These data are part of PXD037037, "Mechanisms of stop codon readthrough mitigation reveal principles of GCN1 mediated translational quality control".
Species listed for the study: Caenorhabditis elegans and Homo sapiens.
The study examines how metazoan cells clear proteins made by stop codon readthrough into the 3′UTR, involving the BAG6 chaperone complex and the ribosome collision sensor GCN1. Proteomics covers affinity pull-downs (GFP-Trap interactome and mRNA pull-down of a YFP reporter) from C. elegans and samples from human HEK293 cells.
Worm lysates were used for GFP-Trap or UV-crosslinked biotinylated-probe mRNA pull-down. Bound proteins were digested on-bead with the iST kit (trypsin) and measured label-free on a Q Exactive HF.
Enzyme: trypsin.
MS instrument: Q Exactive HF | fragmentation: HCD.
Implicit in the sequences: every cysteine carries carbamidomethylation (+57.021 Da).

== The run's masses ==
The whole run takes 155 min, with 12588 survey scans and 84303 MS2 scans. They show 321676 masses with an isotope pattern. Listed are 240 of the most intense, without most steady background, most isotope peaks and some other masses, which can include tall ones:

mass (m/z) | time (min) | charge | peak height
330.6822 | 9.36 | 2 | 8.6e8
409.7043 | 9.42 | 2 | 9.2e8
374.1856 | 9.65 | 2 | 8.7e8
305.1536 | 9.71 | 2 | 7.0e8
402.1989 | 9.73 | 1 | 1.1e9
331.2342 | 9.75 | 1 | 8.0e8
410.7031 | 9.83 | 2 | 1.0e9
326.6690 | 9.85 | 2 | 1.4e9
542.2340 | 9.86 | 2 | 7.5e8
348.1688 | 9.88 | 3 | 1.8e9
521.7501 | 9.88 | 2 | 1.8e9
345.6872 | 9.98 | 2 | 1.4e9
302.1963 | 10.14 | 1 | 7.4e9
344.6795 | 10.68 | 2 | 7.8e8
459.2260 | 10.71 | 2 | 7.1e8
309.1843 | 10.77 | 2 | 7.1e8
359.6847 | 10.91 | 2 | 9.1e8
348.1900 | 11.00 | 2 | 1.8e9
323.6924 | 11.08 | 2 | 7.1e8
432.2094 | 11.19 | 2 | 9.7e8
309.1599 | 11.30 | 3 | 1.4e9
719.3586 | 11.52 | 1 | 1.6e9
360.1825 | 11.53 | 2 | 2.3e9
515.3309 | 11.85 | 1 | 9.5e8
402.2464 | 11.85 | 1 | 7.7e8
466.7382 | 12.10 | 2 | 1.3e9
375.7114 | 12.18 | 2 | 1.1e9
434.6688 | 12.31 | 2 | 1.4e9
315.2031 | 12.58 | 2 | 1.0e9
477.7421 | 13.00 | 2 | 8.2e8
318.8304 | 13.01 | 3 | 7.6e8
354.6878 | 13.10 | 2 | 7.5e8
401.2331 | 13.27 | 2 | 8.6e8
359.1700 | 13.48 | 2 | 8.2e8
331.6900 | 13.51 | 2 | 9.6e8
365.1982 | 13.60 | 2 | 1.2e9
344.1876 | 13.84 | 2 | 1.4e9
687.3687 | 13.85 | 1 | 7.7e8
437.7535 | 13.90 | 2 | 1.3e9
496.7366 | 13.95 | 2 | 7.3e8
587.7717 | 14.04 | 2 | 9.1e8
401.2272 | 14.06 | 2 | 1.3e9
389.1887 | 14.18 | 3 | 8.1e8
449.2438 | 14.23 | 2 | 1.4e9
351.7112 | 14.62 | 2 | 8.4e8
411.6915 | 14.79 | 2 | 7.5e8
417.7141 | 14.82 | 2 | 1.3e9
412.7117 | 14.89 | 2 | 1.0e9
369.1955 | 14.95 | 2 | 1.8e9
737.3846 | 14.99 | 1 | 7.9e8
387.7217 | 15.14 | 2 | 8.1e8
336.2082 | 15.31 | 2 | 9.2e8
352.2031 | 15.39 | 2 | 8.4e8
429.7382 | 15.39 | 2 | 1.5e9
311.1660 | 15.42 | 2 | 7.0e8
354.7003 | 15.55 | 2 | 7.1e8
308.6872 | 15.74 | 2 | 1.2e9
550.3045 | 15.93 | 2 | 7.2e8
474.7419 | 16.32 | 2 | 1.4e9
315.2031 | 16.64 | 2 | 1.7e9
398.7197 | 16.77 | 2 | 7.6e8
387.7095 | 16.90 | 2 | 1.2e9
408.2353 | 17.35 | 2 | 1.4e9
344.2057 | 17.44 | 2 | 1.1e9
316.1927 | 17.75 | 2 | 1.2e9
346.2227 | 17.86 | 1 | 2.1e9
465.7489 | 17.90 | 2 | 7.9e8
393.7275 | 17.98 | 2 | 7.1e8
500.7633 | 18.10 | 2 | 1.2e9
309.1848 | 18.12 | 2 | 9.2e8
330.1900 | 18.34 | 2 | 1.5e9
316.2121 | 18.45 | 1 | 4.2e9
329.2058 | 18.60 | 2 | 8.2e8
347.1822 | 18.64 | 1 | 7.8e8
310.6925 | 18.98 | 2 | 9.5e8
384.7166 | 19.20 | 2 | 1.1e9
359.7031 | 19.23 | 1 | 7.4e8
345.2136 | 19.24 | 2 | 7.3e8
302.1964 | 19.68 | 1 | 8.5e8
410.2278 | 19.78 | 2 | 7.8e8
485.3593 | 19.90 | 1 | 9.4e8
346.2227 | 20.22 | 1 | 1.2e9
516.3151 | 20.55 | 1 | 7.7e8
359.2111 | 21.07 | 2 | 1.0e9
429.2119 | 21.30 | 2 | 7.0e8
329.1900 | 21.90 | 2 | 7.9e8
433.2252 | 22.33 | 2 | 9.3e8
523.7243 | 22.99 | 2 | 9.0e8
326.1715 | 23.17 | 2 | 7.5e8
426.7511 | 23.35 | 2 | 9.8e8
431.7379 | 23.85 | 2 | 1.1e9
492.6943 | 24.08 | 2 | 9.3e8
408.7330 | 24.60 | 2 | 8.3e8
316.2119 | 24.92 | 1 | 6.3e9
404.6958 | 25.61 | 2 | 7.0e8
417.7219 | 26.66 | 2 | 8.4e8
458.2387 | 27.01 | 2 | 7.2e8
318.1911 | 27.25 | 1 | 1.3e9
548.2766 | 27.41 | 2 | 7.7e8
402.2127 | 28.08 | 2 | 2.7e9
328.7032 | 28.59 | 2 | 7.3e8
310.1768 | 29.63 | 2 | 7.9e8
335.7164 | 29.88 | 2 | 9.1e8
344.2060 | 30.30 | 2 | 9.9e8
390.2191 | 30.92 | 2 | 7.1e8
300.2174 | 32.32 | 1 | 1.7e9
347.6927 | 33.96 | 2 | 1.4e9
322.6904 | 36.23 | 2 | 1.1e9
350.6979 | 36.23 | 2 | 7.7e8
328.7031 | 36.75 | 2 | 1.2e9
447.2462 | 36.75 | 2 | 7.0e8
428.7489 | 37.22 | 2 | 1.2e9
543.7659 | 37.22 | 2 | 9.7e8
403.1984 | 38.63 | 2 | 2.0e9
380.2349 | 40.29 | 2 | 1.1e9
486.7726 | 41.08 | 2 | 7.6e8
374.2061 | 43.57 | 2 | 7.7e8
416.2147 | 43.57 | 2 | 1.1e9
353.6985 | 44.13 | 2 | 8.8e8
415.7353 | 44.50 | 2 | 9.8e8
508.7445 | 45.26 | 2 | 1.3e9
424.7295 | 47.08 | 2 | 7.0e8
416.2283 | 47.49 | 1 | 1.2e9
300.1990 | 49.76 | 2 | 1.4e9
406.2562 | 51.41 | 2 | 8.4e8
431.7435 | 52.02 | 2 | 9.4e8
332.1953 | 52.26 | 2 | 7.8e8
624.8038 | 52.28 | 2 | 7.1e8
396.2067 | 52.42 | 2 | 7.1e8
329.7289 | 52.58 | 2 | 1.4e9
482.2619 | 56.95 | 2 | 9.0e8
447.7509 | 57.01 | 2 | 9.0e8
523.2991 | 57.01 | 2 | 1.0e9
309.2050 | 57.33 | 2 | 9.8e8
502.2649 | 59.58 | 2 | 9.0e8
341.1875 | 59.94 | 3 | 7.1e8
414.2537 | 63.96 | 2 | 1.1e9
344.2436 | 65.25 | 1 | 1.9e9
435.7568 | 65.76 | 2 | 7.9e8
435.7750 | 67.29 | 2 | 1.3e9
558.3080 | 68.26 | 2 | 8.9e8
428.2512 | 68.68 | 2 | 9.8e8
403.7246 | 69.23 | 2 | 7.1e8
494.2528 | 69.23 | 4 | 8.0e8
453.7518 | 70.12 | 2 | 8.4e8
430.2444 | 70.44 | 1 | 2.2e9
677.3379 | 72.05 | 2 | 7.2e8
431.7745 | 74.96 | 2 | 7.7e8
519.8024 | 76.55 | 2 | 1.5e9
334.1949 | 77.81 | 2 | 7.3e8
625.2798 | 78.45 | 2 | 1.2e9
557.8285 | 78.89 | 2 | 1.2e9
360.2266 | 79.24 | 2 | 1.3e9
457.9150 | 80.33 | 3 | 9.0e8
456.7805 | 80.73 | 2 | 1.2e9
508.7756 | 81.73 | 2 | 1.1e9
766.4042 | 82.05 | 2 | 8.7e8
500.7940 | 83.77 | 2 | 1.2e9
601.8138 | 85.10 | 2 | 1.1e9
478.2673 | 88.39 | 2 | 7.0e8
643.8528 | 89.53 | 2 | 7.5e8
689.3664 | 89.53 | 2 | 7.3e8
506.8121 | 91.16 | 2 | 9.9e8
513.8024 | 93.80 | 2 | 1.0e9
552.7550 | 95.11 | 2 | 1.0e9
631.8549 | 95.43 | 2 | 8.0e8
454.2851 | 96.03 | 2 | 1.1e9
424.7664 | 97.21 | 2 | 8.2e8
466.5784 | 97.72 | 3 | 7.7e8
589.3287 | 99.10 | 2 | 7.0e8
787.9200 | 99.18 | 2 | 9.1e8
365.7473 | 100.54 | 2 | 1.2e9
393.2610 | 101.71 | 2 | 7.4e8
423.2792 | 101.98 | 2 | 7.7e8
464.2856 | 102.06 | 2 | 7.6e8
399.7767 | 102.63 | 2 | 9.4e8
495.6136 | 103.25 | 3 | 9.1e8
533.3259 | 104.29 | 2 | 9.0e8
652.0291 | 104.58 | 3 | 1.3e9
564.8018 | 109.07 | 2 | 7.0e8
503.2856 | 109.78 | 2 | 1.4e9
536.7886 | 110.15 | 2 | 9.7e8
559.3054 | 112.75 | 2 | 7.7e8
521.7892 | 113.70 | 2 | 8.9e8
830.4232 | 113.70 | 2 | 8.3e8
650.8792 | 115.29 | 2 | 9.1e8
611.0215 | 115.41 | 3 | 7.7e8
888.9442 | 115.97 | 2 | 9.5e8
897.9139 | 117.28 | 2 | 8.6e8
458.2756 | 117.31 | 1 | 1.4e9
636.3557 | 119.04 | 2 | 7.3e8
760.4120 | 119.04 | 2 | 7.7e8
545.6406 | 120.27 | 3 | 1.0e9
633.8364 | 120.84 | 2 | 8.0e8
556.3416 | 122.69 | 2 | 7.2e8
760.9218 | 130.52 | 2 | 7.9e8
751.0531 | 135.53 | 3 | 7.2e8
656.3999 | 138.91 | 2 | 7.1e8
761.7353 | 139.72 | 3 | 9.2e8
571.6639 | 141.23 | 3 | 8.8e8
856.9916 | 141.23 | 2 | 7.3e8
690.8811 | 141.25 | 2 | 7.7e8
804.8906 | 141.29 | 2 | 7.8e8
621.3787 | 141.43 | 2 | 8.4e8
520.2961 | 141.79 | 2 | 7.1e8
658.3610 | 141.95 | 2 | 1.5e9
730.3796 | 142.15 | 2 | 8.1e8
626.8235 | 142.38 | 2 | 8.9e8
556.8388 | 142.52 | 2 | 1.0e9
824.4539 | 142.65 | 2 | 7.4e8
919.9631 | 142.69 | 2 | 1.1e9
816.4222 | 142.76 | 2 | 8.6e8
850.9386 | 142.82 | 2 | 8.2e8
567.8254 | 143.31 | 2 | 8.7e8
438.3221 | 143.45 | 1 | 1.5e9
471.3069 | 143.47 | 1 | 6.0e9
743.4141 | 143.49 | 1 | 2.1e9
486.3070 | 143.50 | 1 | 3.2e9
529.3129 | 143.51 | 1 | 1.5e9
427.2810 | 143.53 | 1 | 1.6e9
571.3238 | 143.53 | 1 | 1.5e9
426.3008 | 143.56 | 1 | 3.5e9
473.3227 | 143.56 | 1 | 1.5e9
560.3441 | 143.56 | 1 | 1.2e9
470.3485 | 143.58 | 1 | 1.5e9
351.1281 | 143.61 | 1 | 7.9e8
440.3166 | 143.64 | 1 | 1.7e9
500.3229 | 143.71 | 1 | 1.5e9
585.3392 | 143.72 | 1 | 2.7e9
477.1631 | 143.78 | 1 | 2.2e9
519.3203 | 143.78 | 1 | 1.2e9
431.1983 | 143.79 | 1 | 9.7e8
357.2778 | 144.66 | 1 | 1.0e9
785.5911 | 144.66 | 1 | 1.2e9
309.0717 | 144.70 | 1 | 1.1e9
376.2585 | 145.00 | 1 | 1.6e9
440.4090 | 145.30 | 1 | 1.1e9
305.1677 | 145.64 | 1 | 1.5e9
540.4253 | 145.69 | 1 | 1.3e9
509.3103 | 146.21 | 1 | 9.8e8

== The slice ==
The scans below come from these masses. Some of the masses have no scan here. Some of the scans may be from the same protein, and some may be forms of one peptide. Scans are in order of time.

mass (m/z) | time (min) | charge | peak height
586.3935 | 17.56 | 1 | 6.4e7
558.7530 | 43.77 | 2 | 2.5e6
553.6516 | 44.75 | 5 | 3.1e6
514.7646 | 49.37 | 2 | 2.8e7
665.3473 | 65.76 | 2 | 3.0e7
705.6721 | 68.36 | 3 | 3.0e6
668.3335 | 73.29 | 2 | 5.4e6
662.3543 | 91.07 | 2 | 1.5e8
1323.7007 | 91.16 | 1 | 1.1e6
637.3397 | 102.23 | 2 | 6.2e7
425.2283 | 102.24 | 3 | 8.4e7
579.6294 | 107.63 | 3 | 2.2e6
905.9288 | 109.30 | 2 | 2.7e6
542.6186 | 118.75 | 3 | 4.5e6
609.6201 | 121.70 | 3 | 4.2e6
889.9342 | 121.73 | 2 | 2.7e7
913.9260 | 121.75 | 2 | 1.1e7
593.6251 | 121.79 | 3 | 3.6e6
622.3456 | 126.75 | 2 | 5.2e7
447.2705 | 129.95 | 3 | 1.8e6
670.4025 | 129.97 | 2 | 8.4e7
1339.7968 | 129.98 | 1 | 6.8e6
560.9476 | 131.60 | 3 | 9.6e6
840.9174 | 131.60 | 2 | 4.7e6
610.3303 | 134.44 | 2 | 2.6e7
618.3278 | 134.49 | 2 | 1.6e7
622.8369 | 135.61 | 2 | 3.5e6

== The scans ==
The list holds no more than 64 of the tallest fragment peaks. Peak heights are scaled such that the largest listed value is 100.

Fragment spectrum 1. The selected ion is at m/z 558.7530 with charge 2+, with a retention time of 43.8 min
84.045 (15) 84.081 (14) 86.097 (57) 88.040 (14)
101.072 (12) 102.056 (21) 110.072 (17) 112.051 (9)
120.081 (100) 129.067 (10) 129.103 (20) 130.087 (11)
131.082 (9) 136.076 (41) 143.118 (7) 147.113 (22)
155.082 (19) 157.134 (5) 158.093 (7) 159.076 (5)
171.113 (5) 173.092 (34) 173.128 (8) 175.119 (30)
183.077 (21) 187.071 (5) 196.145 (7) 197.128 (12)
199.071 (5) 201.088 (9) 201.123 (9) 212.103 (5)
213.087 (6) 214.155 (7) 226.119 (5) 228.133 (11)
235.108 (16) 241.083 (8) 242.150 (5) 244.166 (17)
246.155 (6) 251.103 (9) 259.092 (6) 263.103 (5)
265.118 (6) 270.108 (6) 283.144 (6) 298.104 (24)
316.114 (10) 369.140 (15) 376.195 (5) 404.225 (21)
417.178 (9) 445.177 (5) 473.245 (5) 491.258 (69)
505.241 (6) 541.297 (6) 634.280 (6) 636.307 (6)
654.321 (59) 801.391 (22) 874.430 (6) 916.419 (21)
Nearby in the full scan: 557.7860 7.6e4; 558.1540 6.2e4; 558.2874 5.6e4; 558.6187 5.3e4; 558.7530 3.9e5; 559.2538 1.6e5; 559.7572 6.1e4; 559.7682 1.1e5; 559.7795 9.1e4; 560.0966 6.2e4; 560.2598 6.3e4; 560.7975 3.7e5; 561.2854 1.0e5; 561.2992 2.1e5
Explained peaks:
84.045  imm. E-H2O
88.040  imm. D
102.056  a1
120.081  imm. F
131.082  int(GT-CO)
136.076  imm. Y
158.093  y1-NH3
159.076  int(GT)
173.092  a2
175.119  y1
183.077  b2-H2O
187.071  int(AD)
201.088  b2
235.108  int(DF-CO)
246.155  y2
251.103  int(YS)
263.103  int(DF)
298.104  b3-H2O
316.114  b3
404.225  y4
445.177  b4-H2O
473.245  y5-H2O
491.258  y5
636.307  y6-H2O
654.321  y6
801.391  y7
916.419  y8
Proposed peptide: EADFYSGTAR
Estimated probability: 0.99

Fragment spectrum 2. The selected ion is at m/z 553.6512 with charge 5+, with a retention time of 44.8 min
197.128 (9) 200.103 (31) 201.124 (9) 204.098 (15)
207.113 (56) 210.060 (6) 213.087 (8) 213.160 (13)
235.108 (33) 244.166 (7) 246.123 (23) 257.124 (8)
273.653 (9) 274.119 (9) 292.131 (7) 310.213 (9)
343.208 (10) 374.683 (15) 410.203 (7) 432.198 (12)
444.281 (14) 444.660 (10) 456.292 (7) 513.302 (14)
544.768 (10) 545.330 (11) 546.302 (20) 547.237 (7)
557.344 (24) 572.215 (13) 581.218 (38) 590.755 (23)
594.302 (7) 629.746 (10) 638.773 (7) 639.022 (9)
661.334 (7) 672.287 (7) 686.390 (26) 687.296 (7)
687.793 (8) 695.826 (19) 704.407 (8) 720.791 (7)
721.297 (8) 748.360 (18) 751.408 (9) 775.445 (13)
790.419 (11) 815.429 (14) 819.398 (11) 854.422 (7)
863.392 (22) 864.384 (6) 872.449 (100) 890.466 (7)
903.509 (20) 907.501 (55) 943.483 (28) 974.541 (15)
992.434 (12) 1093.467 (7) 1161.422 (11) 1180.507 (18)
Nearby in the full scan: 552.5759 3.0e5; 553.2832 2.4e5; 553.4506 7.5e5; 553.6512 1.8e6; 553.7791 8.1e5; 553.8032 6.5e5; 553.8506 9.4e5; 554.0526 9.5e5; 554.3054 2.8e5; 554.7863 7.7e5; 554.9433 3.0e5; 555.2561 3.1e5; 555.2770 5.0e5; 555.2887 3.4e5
Explained peaks:
213.160  b2
273.653  y4^2+
374.683  y6^2+
432.198  y7^2+
546.302  y4
547.237  y9^2+
590.755  y10^2+
638.773  y11-NH3^2+
661.334  y5
687.296  b11^2+
687.793  b11^2+ iso1
695.826  y12^2+
748.360  y6
863.392  y7
992.434  y8
1093.467  y9
1180.507  y10
Proposed peptide: VISWCNHHHSDPISTEDSDNREK selected as M+1
Estimated probability: 0.90

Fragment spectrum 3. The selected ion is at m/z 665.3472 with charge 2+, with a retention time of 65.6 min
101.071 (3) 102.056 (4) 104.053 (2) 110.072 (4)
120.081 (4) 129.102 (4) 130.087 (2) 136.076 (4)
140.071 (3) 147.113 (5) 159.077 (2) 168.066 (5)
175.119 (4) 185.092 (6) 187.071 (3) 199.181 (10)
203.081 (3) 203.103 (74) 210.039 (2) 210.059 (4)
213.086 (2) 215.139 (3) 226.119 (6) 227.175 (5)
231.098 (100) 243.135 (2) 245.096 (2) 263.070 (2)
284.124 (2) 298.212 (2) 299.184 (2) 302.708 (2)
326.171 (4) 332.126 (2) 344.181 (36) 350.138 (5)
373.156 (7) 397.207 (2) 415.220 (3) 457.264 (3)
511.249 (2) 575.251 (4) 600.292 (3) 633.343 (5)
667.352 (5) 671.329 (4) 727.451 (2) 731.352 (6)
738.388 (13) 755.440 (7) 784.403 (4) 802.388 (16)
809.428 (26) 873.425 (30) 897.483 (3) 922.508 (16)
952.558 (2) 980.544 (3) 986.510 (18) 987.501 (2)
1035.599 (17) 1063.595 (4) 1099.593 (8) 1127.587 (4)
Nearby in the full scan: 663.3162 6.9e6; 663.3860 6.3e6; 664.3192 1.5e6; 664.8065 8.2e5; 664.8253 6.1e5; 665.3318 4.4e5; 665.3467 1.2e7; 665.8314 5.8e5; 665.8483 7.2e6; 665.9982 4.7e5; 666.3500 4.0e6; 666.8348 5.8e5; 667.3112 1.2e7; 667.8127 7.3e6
Explained peaks:
101.071  imm. Q
102.056  imm. E
104.053  imm. M
185.092  y2-H2O
199.181  int(LL-CO)
203.103  y2
213.086  b2-H2O
215.139  int(EL-CO)
226.119  int(PQ)
227.175  int(LL)
231.098  b2
243.135  int(EL)
245.096  int(M(+15.99)P)
298.212  int(LLA)
299.184  int(AAR)
326.171  b3-H2O
332.126  y3-H2O
344.181  b3
350.138  y3
373.156  int(PQM(+15.99))
457.264  b4
511.249  y5-CH4SO
575.251  y5
633.343  p-CH4SO^2+
667.352  y6-CH4SO
727.451  a7
731.352  y6
738.388  y7-CH4SO
755.440  b7
802.388  y7
809.428  y8-CH4SO
873.425  y8
922.508  y9-CH4SO
952.558  a9
980.544  b9
986.510  y9
1035.599  y10-CH4SO
1063.595  b10-CH4SO
1099.593  y10
1127.587  b10
Proposed peptide: TELLAARPQM(+15.99)PS
Estimated probability: 0.99

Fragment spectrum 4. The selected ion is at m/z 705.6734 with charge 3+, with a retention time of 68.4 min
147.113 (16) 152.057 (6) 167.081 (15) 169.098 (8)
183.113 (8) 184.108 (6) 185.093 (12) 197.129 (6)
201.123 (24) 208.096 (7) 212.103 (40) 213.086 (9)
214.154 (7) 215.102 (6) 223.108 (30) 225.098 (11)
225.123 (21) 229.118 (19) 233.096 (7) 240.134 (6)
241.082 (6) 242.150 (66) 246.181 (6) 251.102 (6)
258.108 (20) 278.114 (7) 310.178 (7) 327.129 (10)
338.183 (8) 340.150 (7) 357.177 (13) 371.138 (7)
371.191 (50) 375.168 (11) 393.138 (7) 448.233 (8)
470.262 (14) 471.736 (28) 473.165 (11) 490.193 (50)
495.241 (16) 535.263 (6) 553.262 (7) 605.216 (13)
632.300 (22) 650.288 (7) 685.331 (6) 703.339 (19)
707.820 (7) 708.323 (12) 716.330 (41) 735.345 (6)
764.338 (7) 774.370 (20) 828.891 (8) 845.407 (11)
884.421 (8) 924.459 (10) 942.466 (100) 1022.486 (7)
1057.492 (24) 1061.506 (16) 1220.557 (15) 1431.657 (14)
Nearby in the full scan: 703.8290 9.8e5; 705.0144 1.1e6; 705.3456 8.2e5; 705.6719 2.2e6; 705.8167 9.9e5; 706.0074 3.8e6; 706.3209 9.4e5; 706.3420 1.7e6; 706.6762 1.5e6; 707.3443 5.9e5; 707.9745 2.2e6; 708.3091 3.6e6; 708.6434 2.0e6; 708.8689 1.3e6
Explained peaks:
147.113  y1
169.098  int(PA)
184.108  int(PN-CO)
185.093  int(DP-CO)
201.123  int(EV-CO)
212.103  int(PN)
213.086  int(DP)
214.154  a2
215.102  int(VD)
225.098  int(HS)
225.123  b2-NH3
229.118  int(EV)
240.134  int(PAA)
242.150  b2
258.108  int(QE)
278.114  int(NY)
327.129  int(DPN)
357.177  int(QEV)
371.191  b3
375.168  int(PNY)
393.138  int(NYD)
448.233  int(PAAAH)
470.262  b4
471.736  y10^2+
490.193  int(DPNY)
495.241  y5
535.263  int(PAAAHS)
632.300  y6
685.331  y7-H2O
703.339  y7
707.820  y14-NH3^2+
708.323  y14-NH3^2+ iso1
716.330  y14^2+
774.370  y8
845.407  y9
924.459  y10-H2O
942.466  y10
1057.492  y11
1220.557  y12
1431.657  y14
Proposed peptide: IQEVVDPNYDPAAAHSSSSK
Estimated probability: 0.99

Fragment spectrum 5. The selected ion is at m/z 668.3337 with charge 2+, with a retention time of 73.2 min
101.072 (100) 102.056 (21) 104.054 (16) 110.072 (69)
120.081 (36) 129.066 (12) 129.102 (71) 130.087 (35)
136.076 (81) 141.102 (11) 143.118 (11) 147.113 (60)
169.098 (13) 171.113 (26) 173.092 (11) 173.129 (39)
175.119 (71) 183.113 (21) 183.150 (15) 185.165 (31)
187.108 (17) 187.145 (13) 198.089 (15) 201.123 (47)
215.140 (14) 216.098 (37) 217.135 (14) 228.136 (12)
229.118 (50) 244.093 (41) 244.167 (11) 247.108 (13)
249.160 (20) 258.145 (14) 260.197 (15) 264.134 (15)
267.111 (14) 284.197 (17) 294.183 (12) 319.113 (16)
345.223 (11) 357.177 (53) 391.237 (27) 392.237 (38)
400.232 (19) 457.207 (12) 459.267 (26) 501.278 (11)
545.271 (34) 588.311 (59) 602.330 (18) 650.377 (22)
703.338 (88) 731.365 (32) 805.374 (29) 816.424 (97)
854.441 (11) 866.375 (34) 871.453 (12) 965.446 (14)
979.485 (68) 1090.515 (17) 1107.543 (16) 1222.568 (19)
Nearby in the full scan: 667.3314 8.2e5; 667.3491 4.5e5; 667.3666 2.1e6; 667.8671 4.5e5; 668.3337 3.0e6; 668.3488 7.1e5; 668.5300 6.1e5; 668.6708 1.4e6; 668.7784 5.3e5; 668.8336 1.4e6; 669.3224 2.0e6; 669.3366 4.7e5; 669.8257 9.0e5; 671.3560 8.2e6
Explained peaks:
101.072  imm. Q
102.056  imm. E
136.076  imm. Y
175.119  y1
201.123  a2
229.118  b2
345.223  y3
357.177  b3
459.267  y4
545.271  y9-H2O^2+
588.311  y5
703.338  y6
816.424  y7
979.485  y8
1090.515  y9-NH3
1107.543  y9
1222.568  y10
Proposed peptide: LDQYLDENAVR
Estimated probability: 0.99

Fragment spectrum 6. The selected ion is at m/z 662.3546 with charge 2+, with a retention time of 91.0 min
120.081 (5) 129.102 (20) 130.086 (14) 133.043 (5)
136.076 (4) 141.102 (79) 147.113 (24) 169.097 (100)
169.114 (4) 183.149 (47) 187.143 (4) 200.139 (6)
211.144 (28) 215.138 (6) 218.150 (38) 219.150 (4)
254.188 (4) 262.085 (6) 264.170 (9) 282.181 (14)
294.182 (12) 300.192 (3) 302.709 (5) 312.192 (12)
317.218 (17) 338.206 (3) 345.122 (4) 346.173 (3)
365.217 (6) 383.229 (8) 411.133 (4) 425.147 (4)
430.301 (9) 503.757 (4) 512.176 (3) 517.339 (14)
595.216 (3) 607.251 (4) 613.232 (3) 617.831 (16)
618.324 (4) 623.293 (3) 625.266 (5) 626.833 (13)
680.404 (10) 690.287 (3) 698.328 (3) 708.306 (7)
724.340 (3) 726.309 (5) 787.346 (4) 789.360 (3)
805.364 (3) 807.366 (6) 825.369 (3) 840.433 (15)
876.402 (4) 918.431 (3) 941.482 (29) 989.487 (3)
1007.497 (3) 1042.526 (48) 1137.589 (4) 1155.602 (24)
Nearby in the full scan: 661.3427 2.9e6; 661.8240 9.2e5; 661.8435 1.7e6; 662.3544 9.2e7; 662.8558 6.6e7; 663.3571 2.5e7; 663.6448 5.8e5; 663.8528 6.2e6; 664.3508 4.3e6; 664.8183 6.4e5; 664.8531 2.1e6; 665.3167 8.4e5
Explained peaks:
129.102  y1-H2O
130.086  y1-NH3
133.043  imm. C(cam)
136.076  imm. Y
141.102  a2
147.113  y1
169.097  b2
183.149  int(PL-CO)
187.143  int(LT-CO)
200.139  y2-H2O
211.144  int(PL)
215.138  int(LT)
218.150  y2
254.188  a3
262.085  int(TC)
264.170  b3-H2O
282.181  b3
294.182  int(PLT-H2O)
300.192  y3-NH3
312.192  int(PLT)
317.218  y3
365.217  b4-H2O
383.229  b4
411.133  int(CYS)
425.147  int(TCY)
430.301  y4
517.339  y5
617.831  y11-H2O^2+
618.324  y11-NH3^2+
626.833  y11^2+
680.404  y6
789.360  b7-H2O
807.366  b7
840.433  y7
876.402  b8-H2O
941.482  y8
989.487  b9-H2O
1007.497  b9
1042.526  y9
1137.589  y10-H2O
1155.602  y10
Proposed peptide: APLTTCYSLVAK
Estimated probability: 0.99

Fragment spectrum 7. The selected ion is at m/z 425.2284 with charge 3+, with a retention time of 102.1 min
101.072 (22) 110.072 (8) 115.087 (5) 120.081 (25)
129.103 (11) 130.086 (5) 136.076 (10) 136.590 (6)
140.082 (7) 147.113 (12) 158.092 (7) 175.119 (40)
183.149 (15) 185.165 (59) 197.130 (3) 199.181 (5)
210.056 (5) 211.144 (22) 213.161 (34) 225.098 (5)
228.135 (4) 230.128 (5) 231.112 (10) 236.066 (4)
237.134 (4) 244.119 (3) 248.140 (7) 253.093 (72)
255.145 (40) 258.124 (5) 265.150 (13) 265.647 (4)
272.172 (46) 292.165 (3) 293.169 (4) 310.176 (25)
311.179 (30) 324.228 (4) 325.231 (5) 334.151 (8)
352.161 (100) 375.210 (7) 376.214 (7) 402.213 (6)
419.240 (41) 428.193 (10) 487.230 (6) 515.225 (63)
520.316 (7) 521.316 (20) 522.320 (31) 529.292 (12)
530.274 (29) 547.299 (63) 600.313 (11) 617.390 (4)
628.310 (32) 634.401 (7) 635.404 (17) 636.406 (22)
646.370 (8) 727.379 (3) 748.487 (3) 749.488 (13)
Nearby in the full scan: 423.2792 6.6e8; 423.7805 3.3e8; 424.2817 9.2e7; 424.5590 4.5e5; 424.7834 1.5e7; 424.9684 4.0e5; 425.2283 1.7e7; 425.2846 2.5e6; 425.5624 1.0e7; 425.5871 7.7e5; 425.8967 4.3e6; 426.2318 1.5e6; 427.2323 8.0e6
Explained peaks:
101.072  imm. Q
110.072  imm. H
120.081  imm. F
136.076  imm. Y
136.590  y2^2+
158.092  y1-NH3
175.119  y1
185.165  int(LV-CO)
213.161  int(LV)
225.098  a2
228.135  int(VQ)
237.134  int(HV)
253.093  b2
255.145  y2-NH3
272.172  y2
334.151  b3-H2O
352.161  b3
402.213  y3-NH3
419.240  y3
487.230  a4
515.225  b4
529.292  y4-H2O
530.274  y4-NH3
547.299  y4
600.313  a5
628.310  b5
646.370  y5
727.379  b6
Proposed peptide: DHVYLVQFPR
Estimated probability: 0.99

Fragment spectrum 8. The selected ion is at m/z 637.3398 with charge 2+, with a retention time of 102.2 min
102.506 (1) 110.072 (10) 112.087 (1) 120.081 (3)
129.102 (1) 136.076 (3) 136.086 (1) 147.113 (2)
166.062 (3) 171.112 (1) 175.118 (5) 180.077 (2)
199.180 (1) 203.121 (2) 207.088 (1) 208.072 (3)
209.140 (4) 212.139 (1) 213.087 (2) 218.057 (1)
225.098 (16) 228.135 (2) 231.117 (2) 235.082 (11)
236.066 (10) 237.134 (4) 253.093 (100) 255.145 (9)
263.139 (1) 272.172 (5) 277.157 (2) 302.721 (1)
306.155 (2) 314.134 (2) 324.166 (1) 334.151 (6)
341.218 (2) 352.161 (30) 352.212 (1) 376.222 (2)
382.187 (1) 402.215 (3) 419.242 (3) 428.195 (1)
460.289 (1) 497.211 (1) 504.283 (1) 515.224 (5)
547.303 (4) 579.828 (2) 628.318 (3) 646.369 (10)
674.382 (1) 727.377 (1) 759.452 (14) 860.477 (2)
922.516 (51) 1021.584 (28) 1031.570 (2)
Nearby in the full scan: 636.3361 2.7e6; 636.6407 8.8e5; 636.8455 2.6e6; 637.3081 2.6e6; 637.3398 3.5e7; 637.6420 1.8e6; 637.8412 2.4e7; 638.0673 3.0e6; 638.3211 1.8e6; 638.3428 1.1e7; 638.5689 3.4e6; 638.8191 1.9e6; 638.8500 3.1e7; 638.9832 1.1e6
The same neutral mass as scan 7, at another charge and at about the same time. Shared peaks include that scan's b4, b5, b6, y1, y2, y3, y4 and y5.
Explained peaks:
110.072  imm. H
112.087  imm. R-NH3
120.081  imm. F
136.076  imm. Y
175.118  y1
209.140  int(HV-CO)
225.098  a2
228.135  int(VQ)
235.082  b2-H2O
237.134  int(HV)
253.093  b2
255.145  y2-NH3
263.139  int(VY)
272.172  y2
277.157  int(YL)
324.166  a3
334.151  b3-H2O
341.218  int(LVQ)
352.161  b3
376.222  int(VYL)
402.215  y3-NH3
419.242  y3
497.211  b4-H2O
504.283  int(YLVQ)
515.224  b4
547.303  y4
579.828  y9^2+
628.318  b5
646.369  y5
727.377  b6
759.452  y6
922.516  y7
1021.584  y8
Proposed peptide: DHVYLVQFPR
Estimated probability: 0.99

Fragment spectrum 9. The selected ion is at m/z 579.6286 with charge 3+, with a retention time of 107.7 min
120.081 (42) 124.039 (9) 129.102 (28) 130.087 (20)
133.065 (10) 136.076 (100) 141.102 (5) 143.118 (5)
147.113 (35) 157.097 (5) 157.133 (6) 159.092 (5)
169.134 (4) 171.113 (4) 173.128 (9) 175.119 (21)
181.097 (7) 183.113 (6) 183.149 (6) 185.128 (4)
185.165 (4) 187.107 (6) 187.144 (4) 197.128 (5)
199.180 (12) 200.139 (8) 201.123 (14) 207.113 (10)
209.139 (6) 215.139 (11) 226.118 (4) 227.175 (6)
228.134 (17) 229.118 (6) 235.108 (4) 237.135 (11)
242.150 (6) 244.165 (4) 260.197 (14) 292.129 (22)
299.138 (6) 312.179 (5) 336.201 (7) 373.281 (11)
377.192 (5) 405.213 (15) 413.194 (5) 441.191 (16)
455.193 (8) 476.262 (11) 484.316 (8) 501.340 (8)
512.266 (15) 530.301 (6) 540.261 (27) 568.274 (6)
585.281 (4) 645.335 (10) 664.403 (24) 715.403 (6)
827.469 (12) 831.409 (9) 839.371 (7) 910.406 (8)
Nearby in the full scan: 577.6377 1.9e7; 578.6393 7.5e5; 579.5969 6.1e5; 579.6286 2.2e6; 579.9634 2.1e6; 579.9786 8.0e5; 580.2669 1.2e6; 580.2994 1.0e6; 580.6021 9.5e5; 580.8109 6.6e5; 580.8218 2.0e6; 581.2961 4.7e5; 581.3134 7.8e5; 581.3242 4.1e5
Explained peaks:
129.102  y1-H2O
130.087  y1-NH3
136.076  imm. Y
147.113  y1
169.134  int(VP-CO)
187.144  y3^2+
197.128  int(VP)
199.180  int(LI-CO)
207.113  int(AY-CO)
209.139  int(VH-CO)
227.175  int(LI)
235.108  int(AY)
237.135  int(VH)
242.150  int(QL)
260.197  y2
292.129  int(YQ)
336.201  int(VHV)
373.281  y3
377.192  b4-CH4SO
405.213  int(YQL)
413.194  a4
441.191  b4
455.193  int(YYQ)
476.262  b5-CH4SO
484.316  y4-NH3
501.340  y4
512.266  a5
540.261  b5
568.274  int(YYQL)
664.403  y5
827.469  y6
839.371  b8
910.406  b9
Proposed peptide: GM(+15.99)VHVPSDAYYQLIK
Estimated probability: 0.99

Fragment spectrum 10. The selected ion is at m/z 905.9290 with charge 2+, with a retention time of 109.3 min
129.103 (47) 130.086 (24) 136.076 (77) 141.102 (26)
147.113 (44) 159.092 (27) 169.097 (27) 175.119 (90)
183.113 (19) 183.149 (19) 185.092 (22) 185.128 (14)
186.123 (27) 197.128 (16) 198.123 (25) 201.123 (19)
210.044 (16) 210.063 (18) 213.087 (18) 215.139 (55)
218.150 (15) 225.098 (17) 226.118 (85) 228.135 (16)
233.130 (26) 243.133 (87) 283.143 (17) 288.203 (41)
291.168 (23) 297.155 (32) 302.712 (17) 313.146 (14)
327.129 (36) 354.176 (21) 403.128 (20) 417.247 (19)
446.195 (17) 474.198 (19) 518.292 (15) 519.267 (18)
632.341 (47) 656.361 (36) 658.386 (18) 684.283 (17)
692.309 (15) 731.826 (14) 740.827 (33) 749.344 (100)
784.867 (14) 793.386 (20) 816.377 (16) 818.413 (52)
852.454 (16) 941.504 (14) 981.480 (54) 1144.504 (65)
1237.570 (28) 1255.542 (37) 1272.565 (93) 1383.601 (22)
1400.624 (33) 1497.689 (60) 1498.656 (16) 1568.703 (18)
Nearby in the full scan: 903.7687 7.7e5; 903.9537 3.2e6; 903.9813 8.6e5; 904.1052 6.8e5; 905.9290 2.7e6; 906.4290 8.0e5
Explained peaks:
136.076  imm. Y
141.102  int(AP-CO)
159.092  imm. W
169.097  int(AP)
175.119  y1
198.123  int(PQ-CO)
215.139  a2
226.118  int(PQ)
243.133  b2
288.203  y2
297.155  int(APQ)
354.176  int(PQQ)
417.247  y3
518.292  y4
632.341  y5
692.309  y10-NH3^2+
740.827  y11-NH3^2+
749.344  y11^2+
784.867  y12^2+
818.413  y6
981.480  y7
1144.504  y8
1255.542  y9-NH3
1272.565  y9
1383.601  y10-NH3
1400.624  y10
1497.689  y11
1568.703  y12
Proposed peptide: LEAPQQM(+31.99)YWNTELR
Estimated probability: 0.90

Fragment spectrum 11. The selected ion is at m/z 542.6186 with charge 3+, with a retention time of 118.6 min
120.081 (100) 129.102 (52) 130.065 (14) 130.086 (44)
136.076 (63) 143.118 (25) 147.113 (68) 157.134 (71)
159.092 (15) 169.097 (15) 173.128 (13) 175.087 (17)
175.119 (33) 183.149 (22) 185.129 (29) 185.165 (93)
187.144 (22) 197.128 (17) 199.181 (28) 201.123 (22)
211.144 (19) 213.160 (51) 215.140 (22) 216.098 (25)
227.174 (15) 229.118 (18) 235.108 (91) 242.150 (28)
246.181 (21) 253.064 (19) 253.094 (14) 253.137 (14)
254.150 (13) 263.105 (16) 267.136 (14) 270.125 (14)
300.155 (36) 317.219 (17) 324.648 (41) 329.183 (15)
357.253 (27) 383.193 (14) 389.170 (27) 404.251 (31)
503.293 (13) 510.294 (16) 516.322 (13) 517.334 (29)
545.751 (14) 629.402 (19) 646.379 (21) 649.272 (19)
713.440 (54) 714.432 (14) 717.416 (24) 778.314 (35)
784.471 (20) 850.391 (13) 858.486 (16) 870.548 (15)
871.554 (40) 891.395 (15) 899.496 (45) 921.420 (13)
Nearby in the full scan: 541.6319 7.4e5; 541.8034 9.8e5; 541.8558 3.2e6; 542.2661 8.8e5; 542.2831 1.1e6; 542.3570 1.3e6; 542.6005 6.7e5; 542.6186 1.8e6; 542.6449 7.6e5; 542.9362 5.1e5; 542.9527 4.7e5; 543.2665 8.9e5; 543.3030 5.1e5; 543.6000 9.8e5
Explained peaks: no assignments
Proposed peptide: no peptide assigned
Some peaks fit a peptide that may have been co-isolated: QWVHDELAELSAVK/3 at m/z 542.28, with y1 147.113, y2 246.181, y3 317.219, y4 404.251, y5 517.334, y6 646.379, y7 717.416

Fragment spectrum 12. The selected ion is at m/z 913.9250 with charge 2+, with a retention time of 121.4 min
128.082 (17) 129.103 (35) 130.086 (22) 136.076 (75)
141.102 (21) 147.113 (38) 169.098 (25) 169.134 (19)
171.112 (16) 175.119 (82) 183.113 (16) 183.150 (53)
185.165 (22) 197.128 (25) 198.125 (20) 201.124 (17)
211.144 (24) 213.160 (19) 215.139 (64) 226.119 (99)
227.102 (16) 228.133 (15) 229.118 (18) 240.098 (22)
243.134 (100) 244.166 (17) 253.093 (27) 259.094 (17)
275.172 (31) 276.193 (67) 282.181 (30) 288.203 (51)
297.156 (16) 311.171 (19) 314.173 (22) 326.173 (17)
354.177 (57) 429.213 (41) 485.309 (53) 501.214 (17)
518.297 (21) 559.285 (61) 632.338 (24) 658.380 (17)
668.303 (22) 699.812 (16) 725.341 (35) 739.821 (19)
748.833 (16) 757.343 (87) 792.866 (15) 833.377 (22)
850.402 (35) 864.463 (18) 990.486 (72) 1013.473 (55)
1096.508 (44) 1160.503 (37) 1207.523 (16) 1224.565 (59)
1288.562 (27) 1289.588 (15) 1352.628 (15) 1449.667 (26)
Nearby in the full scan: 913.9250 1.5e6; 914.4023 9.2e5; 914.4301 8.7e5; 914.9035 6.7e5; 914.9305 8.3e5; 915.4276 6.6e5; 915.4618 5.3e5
Compared with scan 10, this peptide measures about 15.99 Da heavier. The peaks in common include that scan's b2, y1, y2, y4 and y5. Shifted by that mass, divided by the ion's charge: that scan's y8 to 1160.503, y9 to 1288.562, y11^2+ to 757.343, y12^2+ to 792.866.
Explained peaks:
136.076  imm. Y
175.119  y1
215.139  a2
243.134  b2
288.203  y2
297.156  int(APQ)
314.173  b3
354.177  int(PQQ)
501.214  int(PQQM(+15.99))
518.297  y4
632.338  y5
699.812  y10-H2O^2+
725.341  y11-CH4SO^2+
748.833  y11-NH3^2+
757.343  y11^2+
792.866  y12^2+
833.377  y6-NH3
850.402  y6
1013.473  y7
1096.508  y8-CH4SO
1160.503  y8
1224.565  y9-CH4SO
1288.562  y9
1352.628  y10-CH4SO
Proposed peptide: LEAPQQM(+15.99)YW(+31.99)NTELR
Estimated probability: 0.90

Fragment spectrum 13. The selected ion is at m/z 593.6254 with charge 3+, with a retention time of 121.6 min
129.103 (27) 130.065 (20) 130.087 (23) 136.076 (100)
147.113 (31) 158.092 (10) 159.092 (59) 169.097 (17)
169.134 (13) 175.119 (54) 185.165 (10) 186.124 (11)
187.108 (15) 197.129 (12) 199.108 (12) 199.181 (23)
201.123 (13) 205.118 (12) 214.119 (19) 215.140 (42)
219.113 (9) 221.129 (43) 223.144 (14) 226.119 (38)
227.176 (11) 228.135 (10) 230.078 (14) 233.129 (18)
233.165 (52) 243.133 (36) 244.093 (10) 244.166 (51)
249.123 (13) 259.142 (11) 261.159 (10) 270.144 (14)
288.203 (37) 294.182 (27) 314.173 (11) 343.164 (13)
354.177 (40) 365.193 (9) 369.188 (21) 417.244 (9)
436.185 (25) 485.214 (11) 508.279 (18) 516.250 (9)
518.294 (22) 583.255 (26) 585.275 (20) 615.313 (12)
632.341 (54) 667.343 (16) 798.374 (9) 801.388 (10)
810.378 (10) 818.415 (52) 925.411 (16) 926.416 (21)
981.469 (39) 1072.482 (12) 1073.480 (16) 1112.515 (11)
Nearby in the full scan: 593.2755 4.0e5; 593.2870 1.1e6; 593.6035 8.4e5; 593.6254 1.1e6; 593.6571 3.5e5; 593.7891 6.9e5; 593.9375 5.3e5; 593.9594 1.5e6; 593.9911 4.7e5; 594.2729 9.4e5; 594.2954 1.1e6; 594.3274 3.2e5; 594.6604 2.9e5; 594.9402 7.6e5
Relative to scan 10, the neutral mass is about 31.99 Da lighter. Recurring here: that scan's b2, y1, y2, y3, y4, y5, y6 and y7. Moved by the same mass: that scan's y8 to 1112.515.
Explained peaks:
136.076  imm. Y
158.092  y1-NH3
159.092  imm. W
169.097  int(AP)
175.119  y1
215.140  a2
226.119  int(PQ)
243.133  b2
288.203  y2
314.173  b3
354.177  int(PQQ)
417.244  y3
485.214  int(PQQM)
518.294  y4
615.313  y5-NH3
632.341  y5
667.343  b6
798.374  b7
801.388  y6-NH3
818.415  y6
981.469  y7
1112.515  y8
Proposed peptide: LEAPQQMYWNTELR
Estimated probability: 0.99

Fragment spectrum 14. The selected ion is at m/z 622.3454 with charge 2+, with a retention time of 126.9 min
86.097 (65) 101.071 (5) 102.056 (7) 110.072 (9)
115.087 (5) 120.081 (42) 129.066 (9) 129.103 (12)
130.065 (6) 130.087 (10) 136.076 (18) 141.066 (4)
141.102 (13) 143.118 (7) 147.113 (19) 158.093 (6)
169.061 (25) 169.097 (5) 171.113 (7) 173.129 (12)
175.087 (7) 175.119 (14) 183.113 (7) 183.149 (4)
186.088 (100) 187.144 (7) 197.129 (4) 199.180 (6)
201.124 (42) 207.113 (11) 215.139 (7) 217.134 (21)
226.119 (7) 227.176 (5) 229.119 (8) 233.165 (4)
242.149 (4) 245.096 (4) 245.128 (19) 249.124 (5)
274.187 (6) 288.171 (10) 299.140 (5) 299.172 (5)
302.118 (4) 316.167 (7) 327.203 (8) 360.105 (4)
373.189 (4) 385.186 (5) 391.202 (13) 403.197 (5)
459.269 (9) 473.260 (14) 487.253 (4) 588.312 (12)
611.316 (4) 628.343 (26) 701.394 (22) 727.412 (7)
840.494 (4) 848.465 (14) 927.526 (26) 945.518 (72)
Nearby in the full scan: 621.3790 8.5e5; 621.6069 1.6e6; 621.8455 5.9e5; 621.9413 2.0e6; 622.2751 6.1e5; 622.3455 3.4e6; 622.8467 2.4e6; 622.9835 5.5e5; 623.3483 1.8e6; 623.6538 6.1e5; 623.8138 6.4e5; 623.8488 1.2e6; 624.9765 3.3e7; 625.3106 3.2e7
Explained peaks:
86.097  imm. L/I
101.071  imm. Q
102.056  imm. E
120.081  imm. F
158.093  a2
169.061  b2-NH3
175.119  y1
186.088  b2
217.134  int(PF-CO)
242.149  int(QI)
245.128  int(PF)
299.172  b3
459.269  y4
473.260  y8^2+
588.312  y5
701.394  y6
848.465  y7
945.518  y8
Proposed peptide: GQIPFIELNGR
Estimated probability: 0.99

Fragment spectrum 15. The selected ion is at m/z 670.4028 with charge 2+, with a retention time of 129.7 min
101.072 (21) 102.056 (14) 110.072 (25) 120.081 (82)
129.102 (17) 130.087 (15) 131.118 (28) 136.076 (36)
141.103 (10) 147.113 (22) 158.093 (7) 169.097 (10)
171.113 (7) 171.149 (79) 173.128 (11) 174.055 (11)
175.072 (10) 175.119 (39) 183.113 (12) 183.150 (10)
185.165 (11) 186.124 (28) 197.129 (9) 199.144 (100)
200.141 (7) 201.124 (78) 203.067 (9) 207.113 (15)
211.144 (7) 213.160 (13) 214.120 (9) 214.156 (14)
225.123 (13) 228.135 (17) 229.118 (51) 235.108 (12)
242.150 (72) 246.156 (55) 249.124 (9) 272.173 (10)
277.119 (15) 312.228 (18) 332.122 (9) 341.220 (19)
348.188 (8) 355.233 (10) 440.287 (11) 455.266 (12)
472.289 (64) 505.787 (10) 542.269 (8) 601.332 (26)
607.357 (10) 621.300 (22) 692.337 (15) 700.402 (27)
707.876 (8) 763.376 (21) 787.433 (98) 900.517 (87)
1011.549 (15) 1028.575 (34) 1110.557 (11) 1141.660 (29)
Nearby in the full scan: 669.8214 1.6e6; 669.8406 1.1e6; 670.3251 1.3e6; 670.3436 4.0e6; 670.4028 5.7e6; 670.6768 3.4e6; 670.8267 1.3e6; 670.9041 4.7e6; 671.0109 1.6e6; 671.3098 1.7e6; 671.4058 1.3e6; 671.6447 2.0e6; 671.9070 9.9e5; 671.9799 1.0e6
Explained peaks:
101.072  imm. Q
102.056  imm. E
158.093  y1-NH3
171.149  a2
173.128  int(LS-CO)
175.119  y1
183.113  int(LS-H2O)
183.150  int(PL-CO)
185.165  int(VL-CO)
199.144  b2
201.124  int(LS)
211.144  int(PL)
213.160  int(VL)
214.156  int(LQ-CO)
229.118  int(VE)
242.150  int(LQ)
312.228  b3
341.220  int(VLQ)
355.233  int(LQL)
440.287  b4
455.266  y4-NH3
472.289  y4
505.787  y9-H2O^2+
601.332  y5
700.402  y6
787.433  y7
900.517  y8
1011.549  y9-NH3
1028.575  y9
1141.660  y10
Proposed peptide: VVLQLSVEPLSR
Estimated probability: 0.99

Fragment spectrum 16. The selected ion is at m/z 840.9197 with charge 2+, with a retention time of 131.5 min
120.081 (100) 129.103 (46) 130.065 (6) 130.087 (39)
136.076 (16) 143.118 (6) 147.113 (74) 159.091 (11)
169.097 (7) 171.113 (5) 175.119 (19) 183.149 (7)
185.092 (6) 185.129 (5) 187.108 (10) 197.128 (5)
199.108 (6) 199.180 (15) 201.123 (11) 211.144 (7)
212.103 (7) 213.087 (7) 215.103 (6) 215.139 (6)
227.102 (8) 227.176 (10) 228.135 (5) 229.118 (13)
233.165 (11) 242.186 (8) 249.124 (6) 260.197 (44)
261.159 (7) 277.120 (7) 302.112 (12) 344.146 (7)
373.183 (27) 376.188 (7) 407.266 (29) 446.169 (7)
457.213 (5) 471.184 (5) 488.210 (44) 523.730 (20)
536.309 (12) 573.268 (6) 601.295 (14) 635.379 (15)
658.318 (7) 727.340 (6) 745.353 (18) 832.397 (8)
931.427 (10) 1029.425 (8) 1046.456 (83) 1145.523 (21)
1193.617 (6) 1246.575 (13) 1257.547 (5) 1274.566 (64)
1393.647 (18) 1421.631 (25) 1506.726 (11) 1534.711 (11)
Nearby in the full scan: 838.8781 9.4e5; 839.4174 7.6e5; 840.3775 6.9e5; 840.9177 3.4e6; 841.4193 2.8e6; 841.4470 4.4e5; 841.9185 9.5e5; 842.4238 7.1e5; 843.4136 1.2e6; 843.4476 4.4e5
Explained peaks:
120.081  imm. F
129.103  y1-H2O
130.087  y1-NH3
143.118  int(IG-CO)
147.113  y1
159.091  imm. W
171.113  int(IG)
187.108  int(DV-CO)
201.123  int(DI-CO)
215.103  int(DV)
229.118  int(DI)
233.165  int(FL-CO)
242.186  y2-H2O
249.124  int(EF-CO)
260.197  y2
261.159  int(FL)
277.120  int(EF)
302.112  int(WD)
344.146  int(DDI)
373.183  b3
376.188  int(VEF)
407.266  y3
446.169  int(GSWD)
457.213  b8-H2O^2+
471.184  b4-NH3
488.210  b4
523.730  b9^2+
536.309  y4
573.268  b10^2+
601.295  b5
635.379  y5
658.318  b6
727.340  b7-H2O
745.353  b7
832.397  p-NH3^2+
931.427  b8
1029.425  b9-NH3
1046.456  b9
1145.523  b10
1193.617  y10
1246.575  a11
1257.547  b11-NH3
1274.566  b11
1393.647  a12
1421.631  b12
1506.726  y13-H2O
1534.711  b13
Proposed peptide: RTDDIGSWDVEFLK
Estimated probability: 0.99

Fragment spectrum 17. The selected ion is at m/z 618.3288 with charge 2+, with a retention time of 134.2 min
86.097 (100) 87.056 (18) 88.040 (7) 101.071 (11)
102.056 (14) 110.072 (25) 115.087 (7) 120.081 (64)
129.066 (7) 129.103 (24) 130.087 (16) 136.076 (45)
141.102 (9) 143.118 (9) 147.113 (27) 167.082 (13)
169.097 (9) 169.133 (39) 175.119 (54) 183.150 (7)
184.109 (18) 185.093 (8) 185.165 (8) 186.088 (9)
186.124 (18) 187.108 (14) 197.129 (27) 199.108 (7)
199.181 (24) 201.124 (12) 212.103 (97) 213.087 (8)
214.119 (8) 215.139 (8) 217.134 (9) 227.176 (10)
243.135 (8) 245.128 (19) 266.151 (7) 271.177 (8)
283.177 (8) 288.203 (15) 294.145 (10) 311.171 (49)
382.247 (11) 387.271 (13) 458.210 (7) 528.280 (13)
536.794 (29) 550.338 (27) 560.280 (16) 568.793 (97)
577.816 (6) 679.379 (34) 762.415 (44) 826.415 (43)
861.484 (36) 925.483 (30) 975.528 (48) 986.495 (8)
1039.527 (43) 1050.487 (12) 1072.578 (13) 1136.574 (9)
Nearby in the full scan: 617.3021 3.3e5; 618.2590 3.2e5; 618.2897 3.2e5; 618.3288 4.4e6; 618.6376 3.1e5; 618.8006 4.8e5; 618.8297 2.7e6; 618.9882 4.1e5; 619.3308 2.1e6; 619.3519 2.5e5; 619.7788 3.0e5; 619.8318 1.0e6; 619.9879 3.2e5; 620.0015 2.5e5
Explained peaks:
86.097  imm. L/I
87.056  imm. N
102.056  imm. E
136.076  imm. Y
169.133  a2
175.119  y1
184.109  int(PN-CO)
186.124  int(NV-CO)
197.129  b2
212.103  int(PN)
214.119  int(NV)
271.177  y2-NH3
283.177  a3
288.203  y2
294.145  b3-NH3
311.171  b3
387.271  y3
458.210  int(PNVM(+15.99))
536.794  y9-CH4SO^2+
550.338  y4
560.280  y9-NH3^2+
568.793  y9^2+
679.379  y5
762.415  y6-CH4SO
826.415  y6
861.484  y7-CH4SO
925.483  y7
975.528  y8-CH4SO
1039.527  y8
1072.578  y9-CH4SO
1136.574  y9
Proposed peptide: VPNVM(+15.99)EYVIR
Estimated probability: 0.99

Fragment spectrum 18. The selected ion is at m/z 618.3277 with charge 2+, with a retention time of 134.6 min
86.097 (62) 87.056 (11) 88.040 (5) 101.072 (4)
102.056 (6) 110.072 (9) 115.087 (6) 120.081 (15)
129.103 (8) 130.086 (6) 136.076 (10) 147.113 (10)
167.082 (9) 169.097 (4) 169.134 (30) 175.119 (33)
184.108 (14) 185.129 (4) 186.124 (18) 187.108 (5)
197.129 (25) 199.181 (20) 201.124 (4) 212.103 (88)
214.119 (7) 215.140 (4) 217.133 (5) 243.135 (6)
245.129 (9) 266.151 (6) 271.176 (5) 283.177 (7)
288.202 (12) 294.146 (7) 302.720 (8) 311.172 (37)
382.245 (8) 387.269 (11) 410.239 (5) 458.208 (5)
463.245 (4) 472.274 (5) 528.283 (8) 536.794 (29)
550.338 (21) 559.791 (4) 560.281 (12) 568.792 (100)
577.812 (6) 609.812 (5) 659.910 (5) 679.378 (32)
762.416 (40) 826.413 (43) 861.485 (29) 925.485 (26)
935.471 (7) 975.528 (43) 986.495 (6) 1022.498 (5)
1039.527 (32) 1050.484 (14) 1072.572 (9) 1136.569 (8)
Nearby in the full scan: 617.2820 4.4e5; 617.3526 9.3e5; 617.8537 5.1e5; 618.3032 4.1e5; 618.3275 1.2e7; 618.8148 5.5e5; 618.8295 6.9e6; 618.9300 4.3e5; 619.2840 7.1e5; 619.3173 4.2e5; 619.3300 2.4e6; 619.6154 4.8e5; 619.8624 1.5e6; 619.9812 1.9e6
The same precursor as scan 17 and at about the same time. Recurring here: that scan's y3, y4, y5, y6, y7, y8, y9 and y9^2+.
Explained peaks:
86.097  imm. L/I
87.056  imm. N
102.056  imm. E
136.076  imm. Y
169.134  a2
175.119  y1
184.108  int(PN-CO)
186.124  int(NV-CO)
197.129  b2
212.103  int(PN)
214.119  int(NV)
271.176  y2-NH3
283.177  a3
288.202  y2
294.146  b3-NH3
311.172  b3
382.245  a4
387.269  y3
410.239  b4
458.208  int(PNVM(+15.99))
463.245  y7^2+
536.794  y9-CH4SO^2+
550.338  y4
559.791  y9-H2O^2+
560.281  y9-NH3^2+
568.792  y9^2+
609.812  p-NH3^2+
679.378  y5
762.416  y6-CH4SO
826.413  y6
861.485  y7-CH4SO
925.485  y7
975.528  y8-CH4SO
1022.498  y8-NH3
1039.527  y8
1072.572  y9-CH4SO
1136.569  y9
Proposed peptide: VPNVM(+15.99)EYVIR
Estimated probability: 0.99

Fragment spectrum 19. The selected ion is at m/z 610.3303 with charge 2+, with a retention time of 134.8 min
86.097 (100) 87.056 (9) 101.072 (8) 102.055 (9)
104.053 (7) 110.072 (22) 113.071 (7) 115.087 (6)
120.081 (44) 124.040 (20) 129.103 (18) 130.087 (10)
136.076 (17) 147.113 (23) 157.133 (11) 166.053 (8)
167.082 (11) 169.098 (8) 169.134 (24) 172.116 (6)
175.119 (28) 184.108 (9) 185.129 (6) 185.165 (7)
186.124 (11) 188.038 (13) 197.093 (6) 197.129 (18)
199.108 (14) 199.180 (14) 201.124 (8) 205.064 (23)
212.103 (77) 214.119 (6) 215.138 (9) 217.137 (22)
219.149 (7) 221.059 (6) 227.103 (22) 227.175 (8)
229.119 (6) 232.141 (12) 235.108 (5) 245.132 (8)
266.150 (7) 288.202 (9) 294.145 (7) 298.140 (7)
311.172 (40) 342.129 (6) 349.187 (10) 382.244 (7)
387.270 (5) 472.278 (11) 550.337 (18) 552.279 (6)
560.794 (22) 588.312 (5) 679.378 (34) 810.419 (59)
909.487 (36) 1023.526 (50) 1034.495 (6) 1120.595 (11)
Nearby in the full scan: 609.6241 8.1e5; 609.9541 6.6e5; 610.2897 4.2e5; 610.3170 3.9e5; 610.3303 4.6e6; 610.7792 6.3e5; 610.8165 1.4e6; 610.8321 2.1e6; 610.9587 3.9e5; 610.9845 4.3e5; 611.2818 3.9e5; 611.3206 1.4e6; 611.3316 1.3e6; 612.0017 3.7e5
Compared with scan 18, the neutral mass is about 15.99 Da lighter. Recurring here: that scan's b2, b3, y1, y2, y3, y4 and y5. Shifted by that mass, divided by the ion's charge: scan 18's y6 to 810.419, y7 to 909.487, y8 to 1023.526, y9 to 1120.595, y9^2+ to 560.794.
Explained peaks:
86.097  imm. L/I
87.056  imm. N
102.055  imm. E
104.053  imm. M
136.076  imm. Y
169.134  a2
175.119  y1
184.108  int(PN-CO)
186.124  int(NV-CO)
197.129  b2
212.103  int(PN)
214.119  int(NV)
288.202  y2
294.145  b3-NH3
311.172  b3
387.270  y3
550.337  y4
552.279  y9-NH3^2+
560.794  y9^2+
679.378  y5
810.419  y6
909.487  y7
1023.526  y8
1120.595  y9
Proposed peptide: VPNVMEYVIR
Estimated probability: 0.99

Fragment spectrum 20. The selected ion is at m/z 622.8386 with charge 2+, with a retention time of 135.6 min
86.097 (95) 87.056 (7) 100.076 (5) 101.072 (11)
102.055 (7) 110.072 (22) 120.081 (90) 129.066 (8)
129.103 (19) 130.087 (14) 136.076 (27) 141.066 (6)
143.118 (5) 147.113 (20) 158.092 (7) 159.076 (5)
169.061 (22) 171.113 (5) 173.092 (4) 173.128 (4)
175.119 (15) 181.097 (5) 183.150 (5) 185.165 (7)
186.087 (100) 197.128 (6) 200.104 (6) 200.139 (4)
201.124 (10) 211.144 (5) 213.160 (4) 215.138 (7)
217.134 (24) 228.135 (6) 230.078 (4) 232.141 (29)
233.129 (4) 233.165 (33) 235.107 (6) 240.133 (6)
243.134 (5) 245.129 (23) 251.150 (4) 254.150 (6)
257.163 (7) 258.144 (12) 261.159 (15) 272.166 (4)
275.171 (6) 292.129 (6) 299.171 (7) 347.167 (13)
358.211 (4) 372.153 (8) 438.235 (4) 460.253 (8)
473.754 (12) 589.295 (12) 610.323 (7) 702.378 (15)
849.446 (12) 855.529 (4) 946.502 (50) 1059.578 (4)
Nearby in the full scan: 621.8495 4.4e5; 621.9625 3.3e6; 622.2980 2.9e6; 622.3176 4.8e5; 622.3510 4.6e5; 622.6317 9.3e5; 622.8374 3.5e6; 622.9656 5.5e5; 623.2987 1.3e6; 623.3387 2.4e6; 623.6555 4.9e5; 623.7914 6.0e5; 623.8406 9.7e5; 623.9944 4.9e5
Relative to scan 14, the neutral mass is about 0.99 Da heavier. The peaks in common include that scan's b2, b3 and y1. Moved by the same mass: scan 14's y4 to 460.253, y5 to 589.295, y6 to 702.378, y7 to 849.446, y8 to 946.502.
Explained peaks:
86.097  imm. L/I
101.072  imm. Q
102.055  imm. E
120.081  imm. F
158.092  a2
169.061  b2-NH3
175.119  y1
183.150  int(IP-CO)
186.087  b2
211.144  int(IP)
215.138  int(IE-CO)
217.134  int(PF-CO)
232.141  y2
233.165  int(FI-CO)
243.134  int(IE)
245.129  int(PF)
261.159  int(FI)
299.171  b3
347.167  y3
358.211  int(IPF)
460.253  y4
473.754  y8^2+
589.295  y5
702.378  y6
849.446  y7
946.502  y8
1059.578  y9
Proposed peptide: GQIPFIELN(+0.98)GR
Estimated probability: 0.99

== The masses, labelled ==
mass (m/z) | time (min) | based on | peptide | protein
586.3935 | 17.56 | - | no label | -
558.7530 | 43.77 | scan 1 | EADFYSGTAR | jac-1
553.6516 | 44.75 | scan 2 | VISWCNHHHSDPISTEDSDNREK selected as M+1 | skr-1
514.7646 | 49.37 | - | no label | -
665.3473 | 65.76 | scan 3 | TELLAARPQM(+15.99)PS | vit-5 (or a close relative)
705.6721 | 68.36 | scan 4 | IQEVVDPNYDPAAAHSSSSK | jac-1
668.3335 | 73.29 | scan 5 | LDQYLDENAVR | mua-3
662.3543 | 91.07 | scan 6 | APLTTCYSLVAK | vit-5 (or a close relative)
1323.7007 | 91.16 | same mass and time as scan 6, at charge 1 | APLTTCYSLVAK | vit-5 (or a close relative)
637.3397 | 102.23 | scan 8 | DHVYLVQFPR | faxc-1
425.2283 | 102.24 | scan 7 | DHVYLVQFPR | faxc-1
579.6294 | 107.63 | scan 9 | GM(+15.99)VHVPSDAYYQLIK | mua-3
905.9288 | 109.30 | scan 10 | LEAPQQM(+31.99)YWNTELR | vit-5 (or a close relative)
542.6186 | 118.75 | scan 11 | no label | -
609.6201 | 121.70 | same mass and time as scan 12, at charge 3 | LEAPQQM(+15.99)YW(+31.99)NTELR | vit-5 (or a close relative)
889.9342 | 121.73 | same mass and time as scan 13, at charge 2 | LEAPQQMYWNTELR | vit-5 (or a close relative)
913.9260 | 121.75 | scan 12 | LEAPQQM(+15.99)YW(+31.99)NTELR | vit-5 (or a close relative)
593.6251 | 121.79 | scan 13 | LEAPQQMYWNTELR | vit-5 (or a close relative)
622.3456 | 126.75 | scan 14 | GQIPFIELNGR | faxc-1
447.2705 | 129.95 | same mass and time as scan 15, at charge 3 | VVLQLSVEPLSR | vit-5 (or a close relative)
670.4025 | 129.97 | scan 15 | VVLQLSVEPLSR | vit-5 (or a close relative)
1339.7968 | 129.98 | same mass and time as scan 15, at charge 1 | VVLQLSVEPLSR | vit-5 (or a close relative)
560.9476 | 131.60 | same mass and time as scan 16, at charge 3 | RTDDIGSWDVEFLK | skr-1
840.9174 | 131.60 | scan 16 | RTDDIGSWDVEFLK | skr-1
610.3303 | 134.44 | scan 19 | VPNVMEYVIR | faxc-1
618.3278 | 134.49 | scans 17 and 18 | VPNVM(+15.99)EYVIR | faxc-1
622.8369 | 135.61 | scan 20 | GQIPFIELN(+0.98)GR | faxc-1

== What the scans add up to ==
- Scans 1 and 4: 2 peptides of Juxtamembrane domain-associated catenin (jac-1, Q9U308). These scans cover residues 911-930 and 1153-1162 of its 1254 residues.
- Scans 2 and 16: 2 peptides of Skp1-related protein (skr-1, G5ECU1). These scans cover residues 72-108 of its 176 residues.
- Scans 3, 6, 10, 12, 13 and 15: 4 peptides of Vitellogenin-5 (vit-5, P06125). These scans cover residues 1082-1095, 1127-1138, 1251-1262 and 1325-1336 of its 1603 residues. Each could also come from a close relative.
- Scans 5 and 9: 2 peptides of Transmembrane cell adhesion receptor mua-3 (mua-3, P34576). These scans cover residues 3138-3152 and 3525-3535 of its 3767 residues.
- Scans 7, 8, 14, 17, 18, 19 and 20: 3 peptides of GST N-terminal domain-containing protein (faxc-1, Q9NA74). These scans cover residues 14-23, 62-72 and 235-244 of its 269 residues.